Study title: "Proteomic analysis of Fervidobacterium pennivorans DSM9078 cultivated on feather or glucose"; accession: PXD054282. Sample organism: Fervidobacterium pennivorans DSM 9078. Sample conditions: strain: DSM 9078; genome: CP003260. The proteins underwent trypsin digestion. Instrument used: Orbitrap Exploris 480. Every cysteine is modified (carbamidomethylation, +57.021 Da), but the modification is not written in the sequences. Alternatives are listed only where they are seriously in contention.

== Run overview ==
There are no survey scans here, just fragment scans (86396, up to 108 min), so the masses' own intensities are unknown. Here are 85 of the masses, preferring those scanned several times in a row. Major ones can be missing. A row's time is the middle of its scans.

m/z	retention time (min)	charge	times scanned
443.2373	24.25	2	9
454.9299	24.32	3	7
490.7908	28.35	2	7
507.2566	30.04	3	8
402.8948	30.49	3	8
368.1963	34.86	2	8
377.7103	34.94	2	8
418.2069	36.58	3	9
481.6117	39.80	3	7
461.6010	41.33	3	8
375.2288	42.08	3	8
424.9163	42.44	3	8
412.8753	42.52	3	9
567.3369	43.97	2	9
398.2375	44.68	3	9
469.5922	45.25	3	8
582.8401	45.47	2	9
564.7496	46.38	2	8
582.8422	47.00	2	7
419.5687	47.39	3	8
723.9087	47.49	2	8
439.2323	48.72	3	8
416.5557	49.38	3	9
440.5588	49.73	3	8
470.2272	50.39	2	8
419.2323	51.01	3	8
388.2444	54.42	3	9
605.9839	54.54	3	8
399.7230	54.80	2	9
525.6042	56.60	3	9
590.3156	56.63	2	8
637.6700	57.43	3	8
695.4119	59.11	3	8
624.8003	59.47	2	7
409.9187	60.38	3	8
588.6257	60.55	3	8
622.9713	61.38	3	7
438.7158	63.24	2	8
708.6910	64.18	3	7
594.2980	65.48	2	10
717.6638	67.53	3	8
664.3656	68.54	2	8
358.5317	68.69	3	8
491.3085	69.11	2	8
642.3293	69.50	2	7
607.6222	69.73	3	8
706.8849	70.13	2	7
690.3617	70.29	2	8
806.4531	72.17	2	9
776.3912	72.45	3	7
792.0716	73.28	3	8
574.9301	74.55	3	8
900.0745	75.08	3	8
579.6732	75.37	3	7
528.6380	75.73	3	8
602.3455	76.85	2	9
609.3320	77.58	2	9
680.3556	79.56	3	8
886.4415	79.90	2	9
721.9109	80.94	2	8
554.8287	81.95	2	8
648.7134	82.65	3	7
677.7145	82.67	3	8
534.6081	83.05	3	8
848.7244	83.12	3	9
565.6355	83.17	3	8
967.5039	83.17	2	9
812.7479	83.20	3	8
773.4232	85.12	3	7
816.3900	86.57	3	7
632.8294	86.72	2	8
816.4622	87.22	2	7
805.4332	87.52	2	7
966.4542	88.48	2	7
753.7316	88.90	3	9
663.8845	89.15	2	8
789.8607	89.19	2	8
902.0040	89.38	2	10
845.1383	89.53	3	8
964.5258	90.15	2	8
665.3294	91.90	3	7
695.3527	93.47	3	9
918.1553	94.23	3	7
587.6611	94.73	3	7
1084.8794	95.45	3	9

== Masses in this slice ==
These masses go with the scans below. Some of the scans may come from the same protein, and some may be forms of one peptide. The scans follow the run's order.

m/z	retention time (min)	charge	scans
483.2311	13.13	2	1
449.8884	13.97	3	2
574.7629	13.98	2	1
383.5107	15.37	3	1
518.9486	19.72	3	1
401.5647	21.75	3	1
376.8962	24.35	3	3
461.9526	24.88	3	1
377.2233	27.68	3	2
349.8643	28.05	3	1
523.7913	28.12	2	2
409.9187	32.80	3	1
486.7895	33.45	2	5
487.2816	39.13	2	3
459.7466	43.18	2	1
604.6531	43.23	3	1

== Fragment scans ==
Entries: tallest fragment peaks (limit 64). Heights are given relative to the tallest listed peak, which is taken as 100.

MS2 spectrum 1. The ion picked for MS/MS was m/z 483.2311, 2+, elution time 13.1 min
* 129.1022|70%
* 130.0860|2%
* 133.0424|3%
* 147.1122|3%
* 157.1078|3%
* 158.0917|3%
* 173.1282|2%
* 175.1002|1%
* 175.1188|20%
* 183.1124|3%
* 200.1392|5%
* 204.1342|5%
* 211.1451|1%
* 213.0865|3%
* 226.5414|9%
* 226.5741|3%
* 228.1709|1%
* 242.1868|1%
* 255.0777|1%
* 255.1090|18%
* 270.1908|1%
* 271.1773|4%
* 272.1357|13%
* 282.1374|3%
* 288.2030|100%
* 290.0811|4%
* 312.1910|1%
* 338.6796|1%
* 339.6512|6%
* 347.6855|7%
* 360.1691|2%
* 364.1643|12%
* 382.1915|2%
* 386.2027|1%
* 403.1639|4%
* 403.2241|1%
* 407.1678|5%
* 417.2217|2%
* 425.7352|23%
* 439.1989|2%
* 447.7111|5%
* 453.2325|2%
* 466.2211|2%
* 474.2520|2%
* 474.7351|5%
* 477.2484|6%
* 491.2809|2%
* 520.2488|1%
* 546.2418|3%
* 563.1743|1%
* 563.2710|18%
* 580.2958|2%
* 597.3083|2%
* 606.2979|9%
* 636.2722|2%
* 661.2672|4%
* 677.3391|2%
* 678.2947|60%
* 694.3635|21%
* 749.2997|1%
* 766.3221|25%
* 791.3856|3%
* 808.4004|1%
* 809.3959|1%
Suggested sequence: AKCEICGK 0.99
Protein: Large ribosomal subunit protein bL28 (rpmB, H9UCV9)
Fragment assignments: {"129.1022": "y1-H2O", "130.0860": "y1-NH3", "133.0424": "imm C(cam)", "147.1122": "y1", "183.1124": "b2-NH3", "200.1392": "b2", "204.1342": "y2", "360.1691": "b3", "364.1643": "y3", "439.1989": "y7-NH3^2+", "447.7111": "y7^2+", "477.2484": "y4", "749.2997": "y6-NH3", "766.3221": "y6"}
Further peaks fit a co-eluting peptide: DRPGHDLR (2+, m/z 483.25): y1 175.1188, b2 272.1357, y2 288.2030, b5 563.2710, y5 597.3083, b6 678.2947, y6 694.3635

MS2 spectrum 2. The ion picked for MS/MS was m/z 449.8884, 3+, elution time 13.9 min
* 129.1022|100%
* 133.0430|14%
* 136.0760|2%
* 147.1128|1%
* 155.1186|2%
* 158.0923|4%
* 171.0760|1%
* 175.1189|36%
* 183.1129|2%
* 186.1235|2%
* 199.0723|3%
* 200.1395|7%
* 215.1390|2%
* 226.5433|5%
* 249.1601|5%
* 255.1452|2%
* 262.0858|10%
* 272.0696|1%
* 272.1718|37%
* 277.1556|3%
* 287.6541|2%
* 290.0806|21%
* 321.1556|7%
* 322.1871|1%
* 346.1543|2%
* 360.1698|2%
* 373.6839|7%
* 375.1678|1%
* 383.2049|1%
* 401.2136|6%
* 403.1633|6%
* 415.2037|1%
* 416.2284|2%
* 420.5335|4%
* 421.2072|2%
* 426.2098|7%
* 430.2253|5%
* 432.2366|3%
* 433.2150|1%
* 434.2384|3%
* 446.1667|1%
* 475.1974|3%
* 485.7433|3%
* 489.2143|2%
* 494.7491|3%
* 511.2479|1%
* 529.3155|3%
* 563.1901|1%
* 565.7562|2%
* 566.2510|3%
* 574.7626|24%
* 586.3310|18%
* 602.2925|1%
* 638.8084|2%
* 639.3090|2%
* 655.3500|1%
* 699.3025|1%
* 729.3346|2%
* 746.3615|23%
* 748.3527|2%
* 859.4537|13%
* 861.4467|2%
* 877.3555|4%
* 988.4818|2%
Compared with scan 1, this peptide measures about 382.20 Da heavier. Shared peaks include that scan's b2 and b3. Shifted by that mass, divided by the ion's charge: that scan's y1 to 529.3155 (y4 here), y2 to 586.3310 (y5 here), y3 to 746.3615 (y6 here), y4 to 859.4537 (y7 here), y7^2+ to 638.8084 (y10^2+ here).
Suggested sequence: AKCEICGKEPR 0.99
Protein: Large ribosomal subunit protein bL28 (rpmB, H9UCV9)
Fragment assignments: {"133.0430": "imm C(cam)", "158.0923": "y1-NH3", "175.1189": "y1", "183.1129": "b2-NH3", "186.1235": "int GK", "200.1395": "b2", "255.1452": "y2-NH3", "262.0858": "int CE-CO", "272.0696": "int CE-H2O", "272.1718": "y2", "290.0806": "int CE", "346.1543": "int CGK", "360.1698": "b3", "373.6839": "y6^2+", "383.2049": "y3-H2O", "401.2136": "y3", "403.1633": "int CEI", "426.2098": "y10^3+", "430.2253": "y7^2+", "475.1974": "int CGKE", "485.7433": "y8-H2O^2+", "489.2143": "b4", "494.7491": "y8^2+", "529.3155": "y4", "565.7562": "y9-H2O^2+", "566.2510": "y9-NH3^2+", "574.7626": "y9^2+", "586.3310": "y5", "602.2925": "b5", "638.8084": "y10^2+", "639.3090": "y10^2+ 13C", "729.3346": "y6-NH3", "746.3615": "y6", "859.4537": "y7", "988.4818": "y8"}

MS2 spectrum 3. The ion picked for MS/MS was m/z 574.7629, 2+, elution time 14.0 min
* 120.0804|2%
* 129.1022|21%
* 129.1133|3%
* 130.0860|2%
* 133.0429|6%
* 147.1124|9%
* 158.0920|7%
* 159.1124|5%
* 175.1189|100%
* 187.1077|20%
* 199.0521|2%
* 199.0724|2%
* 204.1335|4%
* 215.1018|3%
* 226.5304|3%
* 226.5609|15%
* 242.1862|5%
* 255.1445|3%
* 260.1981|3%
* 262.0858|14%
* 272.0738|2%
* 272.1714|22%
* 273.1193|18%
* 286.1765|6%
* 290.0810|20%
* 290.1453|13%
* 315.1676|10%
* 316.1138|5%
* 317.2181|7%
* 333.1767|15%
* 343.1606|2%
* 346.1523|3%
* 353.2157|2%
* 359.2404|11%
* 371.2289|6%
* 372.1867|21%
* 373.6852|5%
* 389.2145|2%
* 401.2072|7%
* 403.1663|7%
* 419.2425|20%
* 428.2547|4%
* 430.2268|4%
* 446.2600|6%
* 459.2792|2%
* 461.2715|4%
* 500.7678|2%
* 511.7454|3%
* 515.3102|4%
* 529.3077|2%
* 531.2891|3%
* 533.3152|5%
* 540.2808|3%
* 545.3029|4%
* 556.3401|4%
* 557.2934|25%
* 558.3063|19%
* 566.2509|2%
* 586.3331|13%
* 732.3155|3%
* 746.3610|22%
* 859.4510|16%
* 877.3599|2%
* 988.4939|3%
Relative to scan 2, this peptide measures about 199.13 Da lighter. Shared peaks include that scan's y2, y4, y5, y6, y6^2+, y7, y7^2+ and y8. Moved by the same mass: that scan's b4 to 290.0810 (b2 here), b5 to 403.1663 (b3 here).
Suggested sequence: CEICGKEPR 0.99
Protein: Large ribosomal subunit protein bL28 (rpmB, H9UCV9)
Fragment assignments: {"129.1133": "imm R", "133.0429": "a1", "158.0920": "y1-NH3", "175.1189": "y1", "255.1445": "y2-NH3", "262.0858": "a2", "272.0738": "b2-H2O", "272.1714": "y2", "290.0810": "b2", "315.1676": "int GKE", "346.1523": "int CGK", "373.6852": "y6^2+", "403.1663": "b3", "430.2268": "y7^2+", "529.3077": "y4", "566.2509": "p-NH3^2+", "586.3331": "y5", "746.3610": "y6", "859.4510": "y7", "877.3599": "b7", "988.4939": "y8"}

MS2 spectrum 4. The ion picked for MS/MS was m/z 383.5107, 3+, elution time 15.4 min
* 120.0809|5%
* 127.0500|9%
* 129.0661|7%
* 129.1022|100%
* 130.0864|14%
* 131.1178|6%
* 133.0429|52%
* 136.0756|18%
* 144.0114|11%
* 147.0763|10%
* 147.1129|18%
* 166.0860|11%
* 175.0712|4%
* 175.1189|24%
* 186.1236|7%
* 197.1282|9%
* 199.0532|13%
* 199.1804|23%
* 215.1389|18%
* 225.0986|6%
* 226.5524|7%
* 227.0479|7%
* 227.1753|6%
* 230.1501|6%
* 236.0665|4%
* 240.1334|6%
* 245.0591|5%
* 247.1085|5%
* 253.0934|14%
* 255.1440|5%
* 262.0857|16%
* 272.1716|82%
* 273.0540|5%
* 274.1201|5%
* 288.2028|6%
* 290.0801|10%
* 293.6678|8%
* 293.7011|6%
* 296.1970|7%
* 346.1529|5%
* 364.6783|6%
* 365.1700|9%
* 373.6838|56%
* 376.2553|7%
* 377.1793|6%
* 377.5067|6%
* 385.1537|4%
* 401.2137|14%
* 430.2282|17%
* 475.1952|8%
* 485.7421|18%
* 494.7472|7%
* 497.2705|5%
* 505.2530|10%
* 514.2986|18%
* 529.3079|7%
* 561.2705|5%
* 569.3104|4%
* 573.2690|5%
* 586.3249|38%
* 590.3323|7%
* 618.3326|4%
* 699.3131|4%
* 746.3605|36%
Same neutral mass as scan 3, at another charge. Shared peaks include that scan's b2, y1, y2, y4, y5, y6, y6^2+ and y7^2+.
Suggested sequence: CEICGKEPR 0.99
Protein: Large ribosomal subunit protein bL28 (rpmB, H9UCV9)
Fragment assignments: {"133.0429": "a1", "175.1189": "y1", "186.1236": "int GK", "255.1440": "y2-NH3", "262.0857": "a2", "272.1716": "y2", "274.1201": "int IC", "290.0801": "b2", "293.6678": "y5^2+", "346.1529": "int CGK", "364.6783": "y6-H2O^2+", "365.1700": "y6-NH3^2+", "373.6838": "y6^2+", "377.5067": "p-H2O^3+", "385.1537": "b3-H2O", "401.2137": "y3", "430.2282": "y7^2+", "475.1952": "int CGKE", "485.7421": "y8-H2O^2+", "494.7472": "y8^2+", "529.3079": "y4", "586.3249": "y5", "746.3605": "y6"}

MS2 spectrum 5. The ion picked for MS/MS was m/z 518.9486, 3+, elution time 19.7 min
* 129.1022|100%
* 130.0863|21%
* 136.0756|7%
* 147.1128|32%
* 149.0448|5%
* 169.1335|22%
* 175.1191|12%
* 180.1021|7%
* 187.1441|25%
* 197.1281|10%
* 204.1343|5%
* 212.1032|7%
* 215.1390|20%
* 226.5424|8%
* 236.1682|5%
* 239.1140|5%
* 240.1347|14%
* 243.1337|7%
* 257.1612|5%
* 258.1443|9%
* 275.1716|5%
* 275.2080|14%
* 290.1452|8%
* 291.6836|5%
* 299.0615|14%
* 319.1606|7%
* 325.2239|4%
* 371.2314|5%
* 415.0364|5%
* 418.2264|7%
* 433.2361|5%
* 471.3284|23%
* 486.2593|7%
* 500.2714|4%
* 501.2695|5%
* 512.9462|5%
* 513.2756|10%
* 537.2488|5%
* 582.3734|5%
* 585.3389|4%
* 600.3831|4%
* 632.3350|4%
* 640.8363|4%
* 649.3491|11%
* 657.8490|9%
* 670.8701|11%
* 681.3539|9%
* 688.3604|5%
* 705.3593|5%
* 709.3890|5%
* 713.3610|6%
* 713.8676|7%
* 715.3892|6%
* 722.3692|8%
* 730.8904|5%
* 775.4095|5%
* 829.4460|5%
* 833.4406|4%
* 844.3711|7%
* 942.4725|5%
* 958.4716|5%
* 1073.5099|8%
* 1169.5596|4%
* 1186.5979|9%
Suggested sequence: HTNRWFKPNVQK 0.90
Protein: Large ribosomal subunit protein bL28 (rpmB, H9UCV9)
Fragment assignments: {"129.1022": "y1-H2O", "130.0863": "y1-NH3", "147.1128": "y1", "239.1140": "b2", "257.1612": "y2-H2O", "258.1443": "y2-NH3", "275.1716": "y2", "512.9462": "p-H2O^3+", "513.2756": "p-NH3^3+", "585.3389": "y5", "640.8363": "b10^2+", "709.3890": "y11^2+"}
Further peaks fit a co-eluting peptide: IEKLDENDEPVKK (3+, m/z 519.61): b2 243.1337, y2 275.2080, b3 371.2314, y4 471.3284, y7 829.4460, y9 1073.5099, y10 1186.5979

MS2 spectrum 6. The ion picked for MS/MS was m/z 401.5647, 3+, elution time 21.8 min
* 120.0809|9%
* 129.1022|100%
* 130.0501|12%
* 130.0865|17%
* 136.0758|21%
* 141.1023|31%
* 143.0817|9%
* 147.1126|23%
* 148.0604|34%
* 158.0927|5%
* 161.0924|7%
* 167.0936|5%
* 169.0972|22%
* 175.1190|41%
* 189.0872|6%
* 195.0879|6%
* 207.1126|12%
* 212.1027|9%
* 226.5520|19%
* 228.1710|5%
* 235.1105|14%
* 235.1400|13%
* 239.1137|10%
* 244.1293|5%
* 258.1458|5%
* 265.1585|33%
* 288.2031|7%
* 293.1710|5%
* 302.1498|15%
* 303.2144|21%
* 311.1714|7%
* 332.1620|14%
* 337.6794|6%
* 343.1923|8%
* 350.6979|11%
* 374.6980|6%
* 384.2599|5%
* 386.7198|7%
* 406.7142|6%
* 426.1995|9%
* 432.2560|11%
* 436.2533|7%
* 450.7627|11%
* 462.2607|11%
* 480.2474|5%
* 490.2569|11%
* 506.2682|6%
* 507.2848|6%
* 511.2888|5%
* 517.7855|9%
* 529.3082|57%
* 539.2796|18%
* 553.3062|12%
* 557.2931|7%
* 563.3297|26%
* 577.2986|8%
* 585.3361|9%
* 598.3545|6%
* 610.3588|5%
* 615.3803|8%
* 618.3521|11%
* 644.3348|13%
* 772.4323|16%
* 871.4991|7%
Suggested sequence: RWFKPNVQK 0.55
Protein: Large ribosomal subunit protein bL28 (rpmB, H9UCV9), if the peptide is right
Fragment assignments: {"120.0809": "imm F", "129.1022": "y1-H2O", "130.0865": "y1-NH3", "147.1126": "y1", "258.1458": "y2-NH3", "293.1710": "y5^2+", "343.1923": "b2", "406.7142": "b6-NH3^2+", "462.2607": "a3", "490.2569": "b3", "585.3361": "y5", "618.3521": "b4"}

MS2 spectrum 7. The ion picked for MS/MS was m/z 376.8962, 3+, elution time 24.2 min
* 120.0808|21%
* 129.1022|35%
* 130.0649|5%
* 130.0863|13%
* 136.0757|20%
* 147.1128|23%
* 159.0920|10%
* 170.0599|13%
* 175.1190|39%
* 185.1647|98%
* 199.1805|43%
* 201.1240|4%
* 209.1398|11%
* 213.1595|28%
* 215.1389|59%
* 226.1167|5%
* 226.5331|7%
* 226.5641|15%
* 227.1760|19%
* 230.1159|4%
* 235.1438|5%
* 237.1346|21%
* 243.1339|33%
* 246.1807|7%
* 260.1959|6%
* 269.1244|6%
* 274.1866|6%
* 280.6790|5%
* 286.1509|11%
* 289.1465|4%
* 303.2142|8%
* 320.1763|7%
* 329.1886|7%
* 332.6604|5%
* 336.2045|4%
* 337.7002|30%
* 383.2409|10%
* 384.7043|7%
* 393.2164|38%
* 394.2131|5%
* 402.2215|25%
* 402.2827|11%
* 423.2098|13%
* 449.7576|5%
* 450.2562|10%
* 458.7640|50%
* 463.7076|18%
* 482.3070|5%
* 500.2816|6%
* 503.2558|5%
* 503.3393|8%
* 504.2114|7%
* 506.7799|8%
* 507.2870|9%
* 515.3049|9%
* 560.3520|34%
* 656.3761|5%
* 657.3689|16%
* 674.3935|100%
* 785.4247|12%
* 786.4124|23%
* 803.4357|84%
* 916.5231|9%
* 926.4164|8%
Suggested sequence: VLLENGTVKR 0.99
Protein: Large ribosomal subunit protein bL28 (rpmB, H9UCV9)
Fragment assignments: {"175.1190": "y1", "185.1647": "a2", "199.1805": "int LL-CO", "201.1240": "int TV", "213.1595": "b2", "215.1389": "int LE-CO", "227.1760": "int LL", "243.1339": "int LE", "280.6790": "y5^2+", "303.2142": "y2", "329.1886": "y6-NH3^2+", "337.7002": "y6^2+", "393.2164": "y7-H2O^2+", "402.2215": "y7^2+", "402.2827": "y3", "449.7576": "y8-H2O^2+", "458.7640": "y8^2+", "515.3049": "y9^2+", "560.3520": "y5", "657.3689": "y6-NH3", "674.3935": "y6", "785.4247": "y7-H2O", "786.4124": "y7-NH3", "803.4357": "y7", "916.5231": "y8"}

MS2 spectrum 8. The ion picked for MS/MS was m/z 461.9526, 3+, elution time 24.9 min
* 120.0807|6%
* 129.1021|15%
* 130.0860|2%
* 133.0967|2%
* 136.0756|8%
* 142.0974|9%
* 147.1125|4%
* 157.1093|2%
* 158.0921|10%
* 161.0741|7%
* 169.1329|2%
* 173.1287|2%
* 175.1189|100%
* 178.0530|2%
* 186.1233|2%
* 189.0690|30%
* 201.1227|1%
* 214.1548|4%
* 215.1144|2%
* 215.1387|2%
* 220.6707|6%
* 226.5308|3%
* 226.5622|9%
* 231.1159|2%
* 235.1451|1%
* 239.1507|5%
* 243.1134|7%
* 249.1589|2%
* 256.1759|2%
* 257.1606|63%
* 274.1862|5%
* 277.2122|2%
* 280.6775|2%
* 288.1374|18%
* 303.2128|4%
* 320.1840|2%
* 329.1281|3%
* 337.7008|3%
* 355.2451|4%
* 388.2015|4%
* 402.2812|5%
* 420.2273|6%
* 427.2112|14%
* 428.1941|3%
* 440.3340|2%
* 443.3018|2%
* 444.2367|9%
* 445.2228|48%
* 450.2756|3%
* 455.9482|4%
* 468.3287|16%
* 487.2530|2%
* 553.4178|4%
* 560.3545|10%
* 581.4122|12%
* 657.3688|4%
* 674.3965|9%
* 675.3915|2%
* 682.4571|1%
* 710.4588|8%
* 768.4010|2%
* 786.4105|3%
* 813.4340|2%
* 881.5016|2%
Compared with scan 7, this peptide measures about 255.17 Da heavier. Shared peaks include scan 7's y1, y2, y3, y5, y5^2+, y6 and y6^2+. Moved by the same mass: that scan's b2 to 468.3287 (b4 here).
Suggested sequence: VRVLLENGTVKR 0.99
Protein: Large ribosomal subunit protein bL28 (rpmB, H9UCV9)
Fragment assignments: {"120.0807": "b2-NH3^2+", "157.1093": "y1-H2O", "158.0921": "y1-NH3", "175.1189": "y1", "239.1507": "b2-NH3", "256.1759": "b2", "280.6775": "y5^2+", "303.2128": "y2", "337.7008": "y6^2+", "355.2451": "b3", "402.2812": "y3", "440.3340": "a4", "455.9482": "p-H2O^3+", "468.3287": "b4", "553.4178": "a5", "560.3545": "y5", "581.4122": "b5", "657.3688": "y6-NH3", "674.3965": "y6", "682.4571": "a6", "710.4588": "b6", "786.4105": "y7-NH3"}

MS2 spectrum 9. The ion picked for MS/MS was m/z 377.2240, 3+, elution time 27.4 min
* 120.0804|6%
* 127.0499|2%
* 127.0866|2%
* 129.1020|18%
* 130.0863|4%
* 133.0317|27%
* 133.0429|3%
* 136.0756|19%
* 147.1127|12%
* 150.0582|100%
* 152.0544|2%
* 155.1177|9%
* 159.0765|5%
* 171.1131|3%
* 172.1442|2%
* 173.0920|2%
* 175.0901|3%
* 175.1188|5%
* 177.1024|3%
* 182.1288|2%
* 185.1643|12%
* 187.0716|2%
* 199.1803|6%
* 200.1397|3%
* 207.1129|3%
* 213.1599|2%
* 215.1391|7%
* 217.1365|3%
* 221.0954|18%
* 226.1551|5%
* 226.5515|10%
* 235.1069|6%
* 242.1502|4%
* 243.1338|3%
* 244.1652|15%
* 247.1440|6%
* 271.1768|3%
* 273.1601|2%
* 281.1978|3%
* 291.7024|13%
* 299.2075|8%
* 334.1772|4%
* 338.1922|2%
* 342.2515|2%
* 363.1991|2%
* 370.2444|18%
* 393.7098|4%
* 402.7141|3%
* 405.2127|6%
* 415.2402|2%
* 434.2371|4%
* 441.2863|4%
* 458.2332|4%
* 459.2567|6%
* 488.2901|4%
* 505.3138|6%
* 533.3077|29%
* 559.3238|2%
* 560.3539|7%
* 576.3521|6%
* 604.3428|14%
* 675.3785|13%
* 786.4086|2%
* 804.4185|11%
Suggested sequence: VLLEDGTVKR 0.90
Protein: Large ribosomal subunit protein bL28 (rpmB, H9UCV9) (or a close relative)
Fragment assignments: {"175.1188": "y1", "185.1643": "a2", "213.1599": "b2", "338.1922": "y6^2+", "393.7098": "y7-H2O^2+", "402.7141": "y7^2+", "459.2567": "y8^2+", "560.3539": "y5", "675.3785": "y6", "786.4086": "y7-H2O", "804.4185": "y7"}

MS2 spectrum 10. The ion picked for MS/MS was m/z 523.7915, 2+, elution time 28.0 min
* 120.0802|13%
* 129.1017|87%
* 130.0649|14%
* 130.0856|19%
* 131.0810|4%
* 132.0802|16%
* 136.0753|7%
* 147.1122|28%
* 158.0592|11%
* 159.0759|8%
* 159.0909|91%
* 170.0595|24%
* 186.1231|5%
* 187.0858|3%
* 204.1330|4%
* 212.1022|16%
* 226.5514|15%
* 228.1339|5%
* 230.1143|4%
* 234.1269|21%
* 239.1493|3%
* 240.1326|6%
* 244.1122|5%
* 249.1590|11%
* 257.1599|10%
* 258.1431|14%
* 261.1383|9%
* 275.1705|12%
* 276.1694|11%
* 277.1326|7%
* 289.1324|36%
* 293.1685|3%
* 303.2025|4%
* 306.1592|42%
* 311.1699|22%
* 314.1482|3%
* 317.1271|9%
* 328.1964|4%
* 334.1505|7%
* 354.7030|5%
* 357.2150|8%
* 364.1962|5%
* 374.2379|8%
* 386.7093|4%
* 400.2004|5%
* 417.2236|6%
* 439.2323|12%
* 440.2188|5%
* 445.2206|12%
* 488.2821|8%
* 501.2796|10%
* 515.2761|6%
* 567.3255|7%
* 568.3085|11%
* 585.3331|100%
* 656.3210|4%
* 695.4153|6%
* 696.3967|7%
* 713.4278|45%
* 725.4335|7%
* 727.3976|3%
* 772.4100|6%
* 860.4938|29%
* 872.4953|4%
Relative to scan 5, the neutral mass is about 508.26 Da lighter. Shared peaks include scan 5's y1, y2 and y5. Moved by the same mass, divided by the ion's charge: scan 5's b10^2+ to 386.7093 (b6^2+ here).
Suggested sequence: WFKPNVQK 0.99
Protein: Large ribosomal subunit protein bL28 (rpmB, H9UCV9)
Fragment assignments: {"120.0802": "imm F", "129.1017": "y1-H2O", "130.0856": "y1-NH3", "147.1122": "y1", "159.0909": "imm W", "212.1022": "int PN", "228.1339": "int VQ", "257.1599": "y2-H2O", "258.1431": "y2-NH3", "275.1705": "y2", "276.1694": "int FK", "293.1685": "y5^2+", "306.1592": "a2", "311.1699": "int PNV", "334.1505": "b2", "357.2150": "y6^2+", "374.2379": "y3", "386.7093": "b6^2+", "445.2206": "b3-NH3", "488.2821": "y4", "515.2761": "p-NH3^2+", "568.3085": "y5-NH3", "585.3331": "y5", "656.3210": "b5-NH3", "696.3967": "y6-NH3", "713.4278": "y6", "772.4100": "b6", "860.4938": "y7"}

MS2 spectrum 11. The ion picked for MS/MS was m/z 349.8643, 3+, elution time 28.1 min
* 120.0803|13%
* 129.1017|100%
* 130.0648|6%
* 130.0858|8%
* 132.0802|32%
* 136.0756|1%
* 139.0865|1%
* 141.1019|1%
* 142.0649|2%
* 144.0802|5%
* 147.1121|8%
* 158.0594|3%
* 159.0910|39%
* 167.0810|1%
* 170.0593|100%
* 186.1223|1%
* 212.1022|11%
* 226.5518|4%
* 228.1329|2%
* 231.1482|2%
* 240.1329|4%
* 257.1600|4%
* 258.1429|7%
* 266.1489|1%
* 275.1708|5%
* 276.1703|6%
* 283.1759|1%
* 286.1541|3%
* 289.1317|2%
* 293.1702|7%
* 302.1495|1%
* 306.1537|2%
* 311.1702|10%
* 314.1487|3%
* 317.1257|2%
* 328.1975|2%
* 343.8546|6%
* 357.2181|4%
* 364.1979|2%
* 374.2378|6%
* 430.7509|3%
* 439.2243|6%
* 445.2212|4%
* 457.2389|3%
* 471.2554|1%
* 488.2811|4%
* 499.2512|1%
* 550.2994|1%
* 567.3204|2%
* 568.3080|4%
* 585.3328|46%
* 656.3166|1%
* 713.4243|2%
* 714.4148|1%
Suggested sequence: WFKPNVQK isolated at M+1 0.99
Protein: Large ribosomal subunit protein bL28 (rpmB, H9UCV9)
Fragment assignments: {"120.0803": "imm F", "129.1017": "y1-H2O", "130.0858": "y1-NH3", "147.1121": "y1", "159.0910": "imm W", "257.1600": "y2-H2O", "258.1429": "y2-NH3", "275.1708": "y2", "293.1702": "y5^2+", "311.1702": "int PNV", "343.8546": "p-NH3^3+", "357.2181": "y6^2+", "374.2378": "y3", "430.7509": "y7^2+", "445.2212": "b3-NH3", "471.2554": "y4-NH3", "488.2811": "y4", "568.3080": "y5-NH3", "585.3328": "y5", "656.3166": "b5-NH3", "713.4243": "y6"}

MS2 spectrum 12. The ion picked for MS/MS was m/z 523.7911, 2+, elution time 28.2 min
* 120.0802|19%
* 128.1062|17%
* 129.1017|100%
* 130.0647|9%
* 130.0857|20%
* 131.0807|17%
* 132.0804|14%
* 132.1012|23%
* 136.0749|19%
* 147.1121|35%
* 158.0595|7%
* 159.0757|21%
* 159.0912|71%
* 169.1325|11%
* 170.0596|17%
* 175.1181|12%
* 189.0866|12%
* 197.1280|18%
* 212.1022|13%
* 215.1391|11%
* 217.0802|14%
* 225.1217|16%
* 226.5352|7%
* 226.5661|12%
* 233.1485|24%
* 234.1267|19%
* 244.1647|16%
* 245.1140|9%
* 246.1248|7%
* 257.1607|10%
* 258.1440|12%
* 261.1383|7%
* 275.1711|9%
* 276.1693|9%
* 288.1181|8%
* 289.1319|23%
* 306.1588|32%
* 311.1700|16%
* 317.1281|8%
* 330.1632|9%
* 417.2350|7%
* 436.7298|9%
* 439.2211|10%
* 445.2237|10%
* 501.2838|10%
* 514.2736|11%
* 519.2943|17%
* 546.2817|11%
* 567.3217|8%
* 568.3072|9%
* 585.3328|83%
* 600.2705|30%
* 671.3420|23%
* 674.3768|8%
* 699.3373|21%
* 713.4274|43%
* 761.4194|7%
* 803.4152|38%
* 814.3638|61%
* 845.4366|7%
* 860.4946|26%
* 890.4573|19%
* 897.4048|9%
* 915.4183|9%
Same precursor as scan 10 and at about the same time. Recurring here: that scan's y1, y2, y5, y6 and y7.
Suggested sequence: WFKPNVQK 0.99
Protein: Large ribosomal subunit protein bL28 (rpmB, H9UCV9)
Fragment assignments: {"120.0802": "imm F", "129.1017": "y1-H2O", "130.0857": "y1-NH3", "147.1121": "y1", "159.0912": "imm W", "257.1607": "y2-H2O", "258.1440": "y2-NH3", "275.1711": "y2", "306.1588": "a2", "311.1700": "int PNV", "445.2237": "b3-NH3", "568.3072": "y5-NH3", "585.3328": "y5", "713.4274": "y6", "860.4946": "y7"}

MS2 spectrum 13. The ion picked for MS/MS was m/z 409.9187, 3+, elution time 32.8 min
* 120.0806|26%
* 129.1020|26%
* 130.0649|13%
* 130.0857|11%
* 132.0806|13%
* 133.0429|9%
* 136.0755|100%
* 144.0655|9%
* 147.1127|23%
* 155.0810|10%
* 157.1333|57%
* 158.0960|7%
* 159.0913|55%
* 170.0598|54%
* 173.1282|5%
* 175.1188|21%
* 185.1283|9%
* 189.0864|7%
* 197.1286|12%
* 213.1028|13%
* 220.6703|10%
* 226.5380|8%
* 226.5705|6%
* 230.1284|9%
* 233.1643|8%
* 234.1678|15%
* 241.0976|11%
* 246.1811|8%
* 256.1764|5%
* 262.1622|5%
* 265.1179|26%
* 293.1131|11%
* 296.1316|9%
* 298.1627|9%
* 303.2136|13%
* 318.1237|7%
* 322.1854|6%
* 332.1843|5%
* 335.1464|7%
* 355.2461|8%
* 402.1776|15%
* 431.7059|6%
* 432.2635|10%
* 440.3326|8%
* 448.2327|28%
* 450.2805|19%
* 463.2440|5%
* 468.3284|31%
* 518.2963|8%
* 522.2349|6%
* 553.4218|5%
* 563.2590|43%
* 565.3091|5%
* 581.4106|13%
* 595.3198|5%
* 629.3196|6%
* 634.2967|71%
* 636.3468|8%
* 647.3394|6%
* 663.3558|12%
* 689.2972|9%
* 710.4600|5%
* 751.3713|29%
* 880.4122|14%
Relative to scan 8, this peptide measures about 156.10 Da lighter. The peaks in common include scan 8's b2, b3, b4, b5 and b6. Moved by the same mass: scan 8's y2 to 147.1127 (y1 here), y3 to 246.1811 (y2 here), y6 to 518.2963 (y5 here).
Suggested sequence: VRVLLENGTVK 0.99
Protein: Large ribosomal subunit protein bL28 (rpmB, H9UCV9)
Fragment assignments: {"120.0806": "b2-NH3^2+", "129.1020": "y1-H2O", "130.0857": "y1-NH3", "147.1127": "y1", "246.1811": "y2", "256.1764": "b2", "355.2461": "b3", "432.2635": "b8-H2O^2+", "440.3326": "a4", "468.3284": "b4", "518.2963": "y5", "553.4218": "a5", "581.4106": "b5", "629.3196": "y6-H2O", "647.3394": "y6", "710.4600": "b6"}
Further peaks fit a co-eluting peptide: AIYEDADFRK (3+, m/z 409.87): b2 185.1283, y2 303.2136, y3 450.2805, y4 565.3091, y5 636.3468, y6 751.3713, y7 880.4122

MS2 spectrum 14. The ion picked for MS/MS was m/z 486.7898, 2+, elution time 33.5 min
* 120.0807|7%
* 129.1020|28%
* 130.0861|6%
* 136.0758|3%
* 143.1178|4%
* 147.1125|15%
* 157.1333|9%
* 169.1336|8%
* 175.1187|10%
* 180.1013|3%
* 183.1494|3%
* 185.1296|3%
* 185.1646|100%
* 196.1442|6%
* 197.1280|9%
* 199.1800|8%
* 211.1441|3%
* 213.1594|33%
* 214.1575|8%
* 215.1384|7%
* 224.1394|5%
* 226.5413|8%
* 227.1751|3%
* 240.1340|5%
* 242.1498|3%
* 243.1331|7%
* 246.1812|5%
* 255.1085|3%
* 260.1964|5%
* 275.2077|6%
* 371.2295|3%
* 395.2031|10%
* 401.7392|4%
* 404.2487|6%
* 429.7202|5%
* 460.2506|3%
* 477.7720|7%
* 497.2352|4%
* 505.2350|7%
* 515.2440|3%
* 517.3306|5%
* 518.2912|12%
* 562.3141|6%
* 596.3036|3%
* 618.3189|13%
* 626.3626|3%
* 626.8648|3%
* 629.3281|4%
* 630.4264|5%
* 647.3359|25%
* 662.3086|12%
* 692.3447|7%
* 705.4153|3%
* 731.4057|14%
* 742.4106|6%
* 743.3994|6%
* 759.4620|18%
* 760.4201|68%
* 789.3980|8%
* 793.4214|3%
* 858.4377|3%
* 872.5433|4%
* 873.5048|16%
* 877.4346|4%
Relative to scan 7, this peptide measures about 156.10 Da lighter. Recurring here: that scan's b2. Moved by the same mass: scan 7's y2 to 147.1125 (y1 here), y3 to 246.1812 (y2 here), y5 to 404.2487 (y4 here), y6 to 518.2912 (y5 here), y7 to 647.3359 (y6 here).
Suggested sequence: VLLENGTVK 0.99
Protein: Large ribosomal subunit protein bL28 (rpmB, H9UCV9)
Fragment assignments: {"129.1020": "y1-H2O", "130.0861": "y1-NH3", "147.1125": "y1", "185.1646": "a2", "199.1800": "int LL-CO", "213.1594": "b2", "215.1384": "int LE-CO", "227.1751": "int LL", "243.1331": "int LE", "246.1812": "y2", "404.2487": "y4", "518.2912": "y5", "629.3281": "y6-H2O", "647.3359": "y6", "742.4106": "y7-H2O", "743.3994": "y7-NH3", "760.4201": "y7", "873.5048": "y8"}

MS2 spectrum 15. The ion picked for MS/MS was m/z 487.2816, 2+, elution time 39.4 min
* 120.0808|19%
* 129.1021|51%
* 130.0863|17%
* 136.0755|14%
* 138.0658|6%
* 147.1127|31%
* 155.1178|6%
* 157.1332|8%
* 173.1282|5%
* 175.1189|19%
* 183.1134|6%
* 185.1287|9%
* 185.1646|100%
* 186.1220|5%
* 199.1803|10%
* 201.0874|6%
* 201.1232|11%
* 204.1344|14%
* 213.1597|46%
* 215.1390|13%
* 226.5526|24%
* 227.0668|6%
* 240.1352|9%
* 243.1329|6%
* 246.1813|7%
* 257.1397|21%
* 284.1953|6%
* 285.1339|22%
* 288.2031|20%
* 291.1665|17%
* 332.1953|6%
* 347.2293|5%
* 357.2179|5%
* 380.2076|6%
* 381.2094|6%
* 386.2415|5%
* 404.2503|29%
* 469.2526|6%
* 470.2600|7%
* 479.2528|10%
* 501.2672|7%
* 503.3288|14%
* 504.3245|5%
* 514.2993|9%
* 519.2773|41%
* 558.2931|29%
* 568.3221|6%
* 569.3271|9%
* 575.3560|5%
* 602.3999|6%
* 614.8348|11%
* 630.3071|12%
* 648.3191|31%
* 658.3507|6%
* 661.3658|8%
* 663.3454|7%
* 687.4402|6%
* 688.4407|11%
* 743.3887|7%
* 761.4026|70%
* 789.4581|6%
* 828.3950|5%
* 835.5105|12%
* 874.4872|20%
Compared with scan 9, this peptide measures about 156.10 Da lighter. Recurring here: that scan's b2. Moved by the same mass, divided by the ion's charge: scan 9's y5 to 404.2503 (y4 here), y6 to 519.2773 (y5 here), y7 to 648.3191 (y6 here), y8^2+ to 381.2094 (y7^2+ here).
Suggested sequence: VLLEDGTVK 0.99
Protein: Large ribosomal subunit protein bL28 (rpmB, H9UCV9) (or a close relative)
Fragment assignments: {"129.1021": "y1-H2O", "130.0863": "y1-NH3", "147.1127": "y1", "173.1282": "int TV-CO", "183.1134": "int TV-H2O", "185.1646": "a2", "201.1232": "int TV", "213.1597": "b2", "215.1390": "int LE-CO", "243.1329": "int LE", "246.1813": "y2", "347.2293": "y3", "381.2094": "y7^2+", "386.2415": "y4-H2O", "404.2503": "y4", "501.2672": "y5-H2O", "519.2773": "y5", "630.3071": "y6-H2O", "648.3191": "y6", "743.3887": "y7-H2O", "761.4026": "y7", "874.4872": "y8"}
Further peaks fit a co-eluting peptide: HFIAVLSGK (2+, m/z 486.29): y2 204.1344, b2 285.1339, y3 291.1665, b4 469.2526, b5 568.3221, y7 687.4402

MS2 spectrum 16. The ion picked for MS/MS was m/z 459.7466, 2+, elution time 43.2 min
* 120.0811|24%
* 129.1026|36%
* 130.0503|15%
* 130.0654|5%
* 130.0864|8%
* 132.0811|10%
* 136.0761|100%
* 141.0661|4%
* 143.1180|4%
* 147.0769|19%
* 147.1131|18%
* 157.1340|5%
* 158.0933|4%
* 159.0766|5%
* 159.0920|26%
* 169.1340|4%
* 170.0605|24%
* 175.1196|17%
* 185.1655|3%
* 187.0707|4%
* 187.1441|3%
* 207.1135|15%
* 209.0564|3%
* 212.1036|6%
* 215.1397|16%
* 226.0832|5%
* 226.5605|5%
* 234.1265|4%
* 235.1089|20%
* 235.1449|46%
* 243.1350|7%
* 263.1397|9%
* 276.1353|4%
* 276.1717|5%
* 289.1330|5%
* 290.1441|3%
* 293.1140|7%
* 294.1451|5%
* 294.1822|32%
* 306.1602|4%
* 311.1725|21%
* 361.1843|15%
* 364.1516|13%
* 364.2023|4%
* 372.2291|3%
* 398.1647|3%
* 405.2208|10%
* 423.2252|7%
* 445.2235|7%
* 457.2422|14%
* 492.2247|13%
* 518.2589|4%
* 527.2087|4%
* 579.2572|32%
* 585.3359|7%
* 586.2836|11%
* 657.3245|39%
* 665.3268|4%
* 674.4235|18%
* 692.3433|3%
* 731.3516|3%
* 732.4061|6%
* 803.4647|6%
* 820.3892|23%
Relative to scan 12, the neutral mass is about 128.09 Da lighter. Shifted by that mass: scan 12's y2 to 147.0769 (y1 here), y5 to 457.2422 (y4 here), y6 to 585.3359 (y5 here), y7 to 732.4061 (y6 here).
Suggested sequence: WFKPNVQ 0.75
Protein: Large ribosomal subunit protein bL28 (rpmB, H9UCV9), if the peptide is right
Fragment assignments: {"120.0811": "imm F", "130.0503": "y1-NH3", "147.0769": "y1", "159.0920": "imm W", "306.1602": "a2", "445.2235": "b3-NH3", "457.2422": "y4", "585.3359": "y5", "732.4061": "y6"}

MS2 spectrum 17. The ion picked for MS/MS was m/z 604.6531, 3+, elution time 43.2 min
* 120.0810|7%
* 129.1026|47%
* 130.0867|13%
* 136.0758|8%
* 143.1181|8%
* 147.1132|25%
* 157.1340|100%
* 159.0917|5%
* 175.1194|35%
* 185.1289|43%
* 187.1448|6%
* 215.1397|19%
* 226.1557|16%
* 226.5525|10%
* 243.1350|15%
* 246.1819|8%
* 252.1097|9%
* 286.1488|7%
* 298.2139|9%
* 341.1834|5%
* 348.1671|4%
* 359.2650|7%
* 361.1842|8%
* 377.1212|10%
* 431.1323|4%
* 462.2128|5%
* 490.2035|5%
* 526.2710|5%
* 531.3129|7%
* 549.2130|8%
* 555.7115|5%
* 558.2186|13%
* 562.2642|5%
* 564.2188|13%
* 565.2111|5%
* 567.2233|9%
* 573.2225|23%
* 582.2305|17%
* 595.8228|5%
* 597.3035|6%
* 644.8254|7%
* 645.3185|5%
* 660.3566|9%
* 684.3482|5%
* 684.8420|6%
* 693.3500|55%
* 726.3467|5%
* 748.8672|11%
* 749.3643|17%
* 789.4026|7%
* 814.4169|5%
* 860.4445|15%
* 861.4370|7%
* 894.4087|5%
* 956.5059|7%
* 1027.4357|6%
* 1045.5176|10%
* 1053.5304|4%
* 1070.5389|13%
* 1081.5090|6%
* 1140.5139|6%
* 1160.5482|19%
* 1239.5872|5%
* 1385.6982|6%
Suggested sequence: none found

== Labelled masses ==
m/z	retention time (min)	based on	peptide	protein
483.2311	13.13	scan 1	AKCEICGK	rpmB
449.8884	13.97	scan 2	AKCEICGKEPR	rpmB
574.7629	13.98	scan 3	CEICGKEPR	rpmB
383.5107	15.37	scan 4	CEICGKEPR	rpmB
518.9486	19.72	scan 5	HTNRWFKPNVQK	rpmB
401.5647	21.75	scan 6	RWFKPNVQK (uncertain)	rpmB, if the peptide is right
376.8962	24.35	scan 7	VLLENGTVKR	rpmB
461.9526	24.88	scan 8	VRVLLENGTVKR	rpmB
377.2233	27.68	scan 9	VLLEDGTVKR	rpmB (or a close relative)
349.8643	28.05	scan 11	WFKPNVQK isolated at M+1	rpmB
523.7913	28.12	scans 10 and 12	WFKPNVQK	rpmB
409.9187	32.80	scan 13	VRVLLENGTVK	rpmB
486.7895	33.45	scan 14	VLLENGTVK	rpmB
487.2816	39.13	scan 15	VLLEDGTVK	rpmB (or a close relative)
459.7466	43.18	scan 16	WFKPNVQ (uncertain)	rpmB, if the peptide is right
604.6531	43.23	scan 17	unknown	-

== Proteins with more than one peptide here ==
- Scans 1, 2, 3, 4, 5, 7, 8, 9, 10, 11, 12, 13, 14 and 15: 11 peptides of Large ribosomal subunit protein bL28 (rpmB, H9UCV9). These scans cover residues 2-12 and 23-46 of its 73 residues. 2 of the peptides could also come from a close relative. Scans 6 and 16 may belong here too.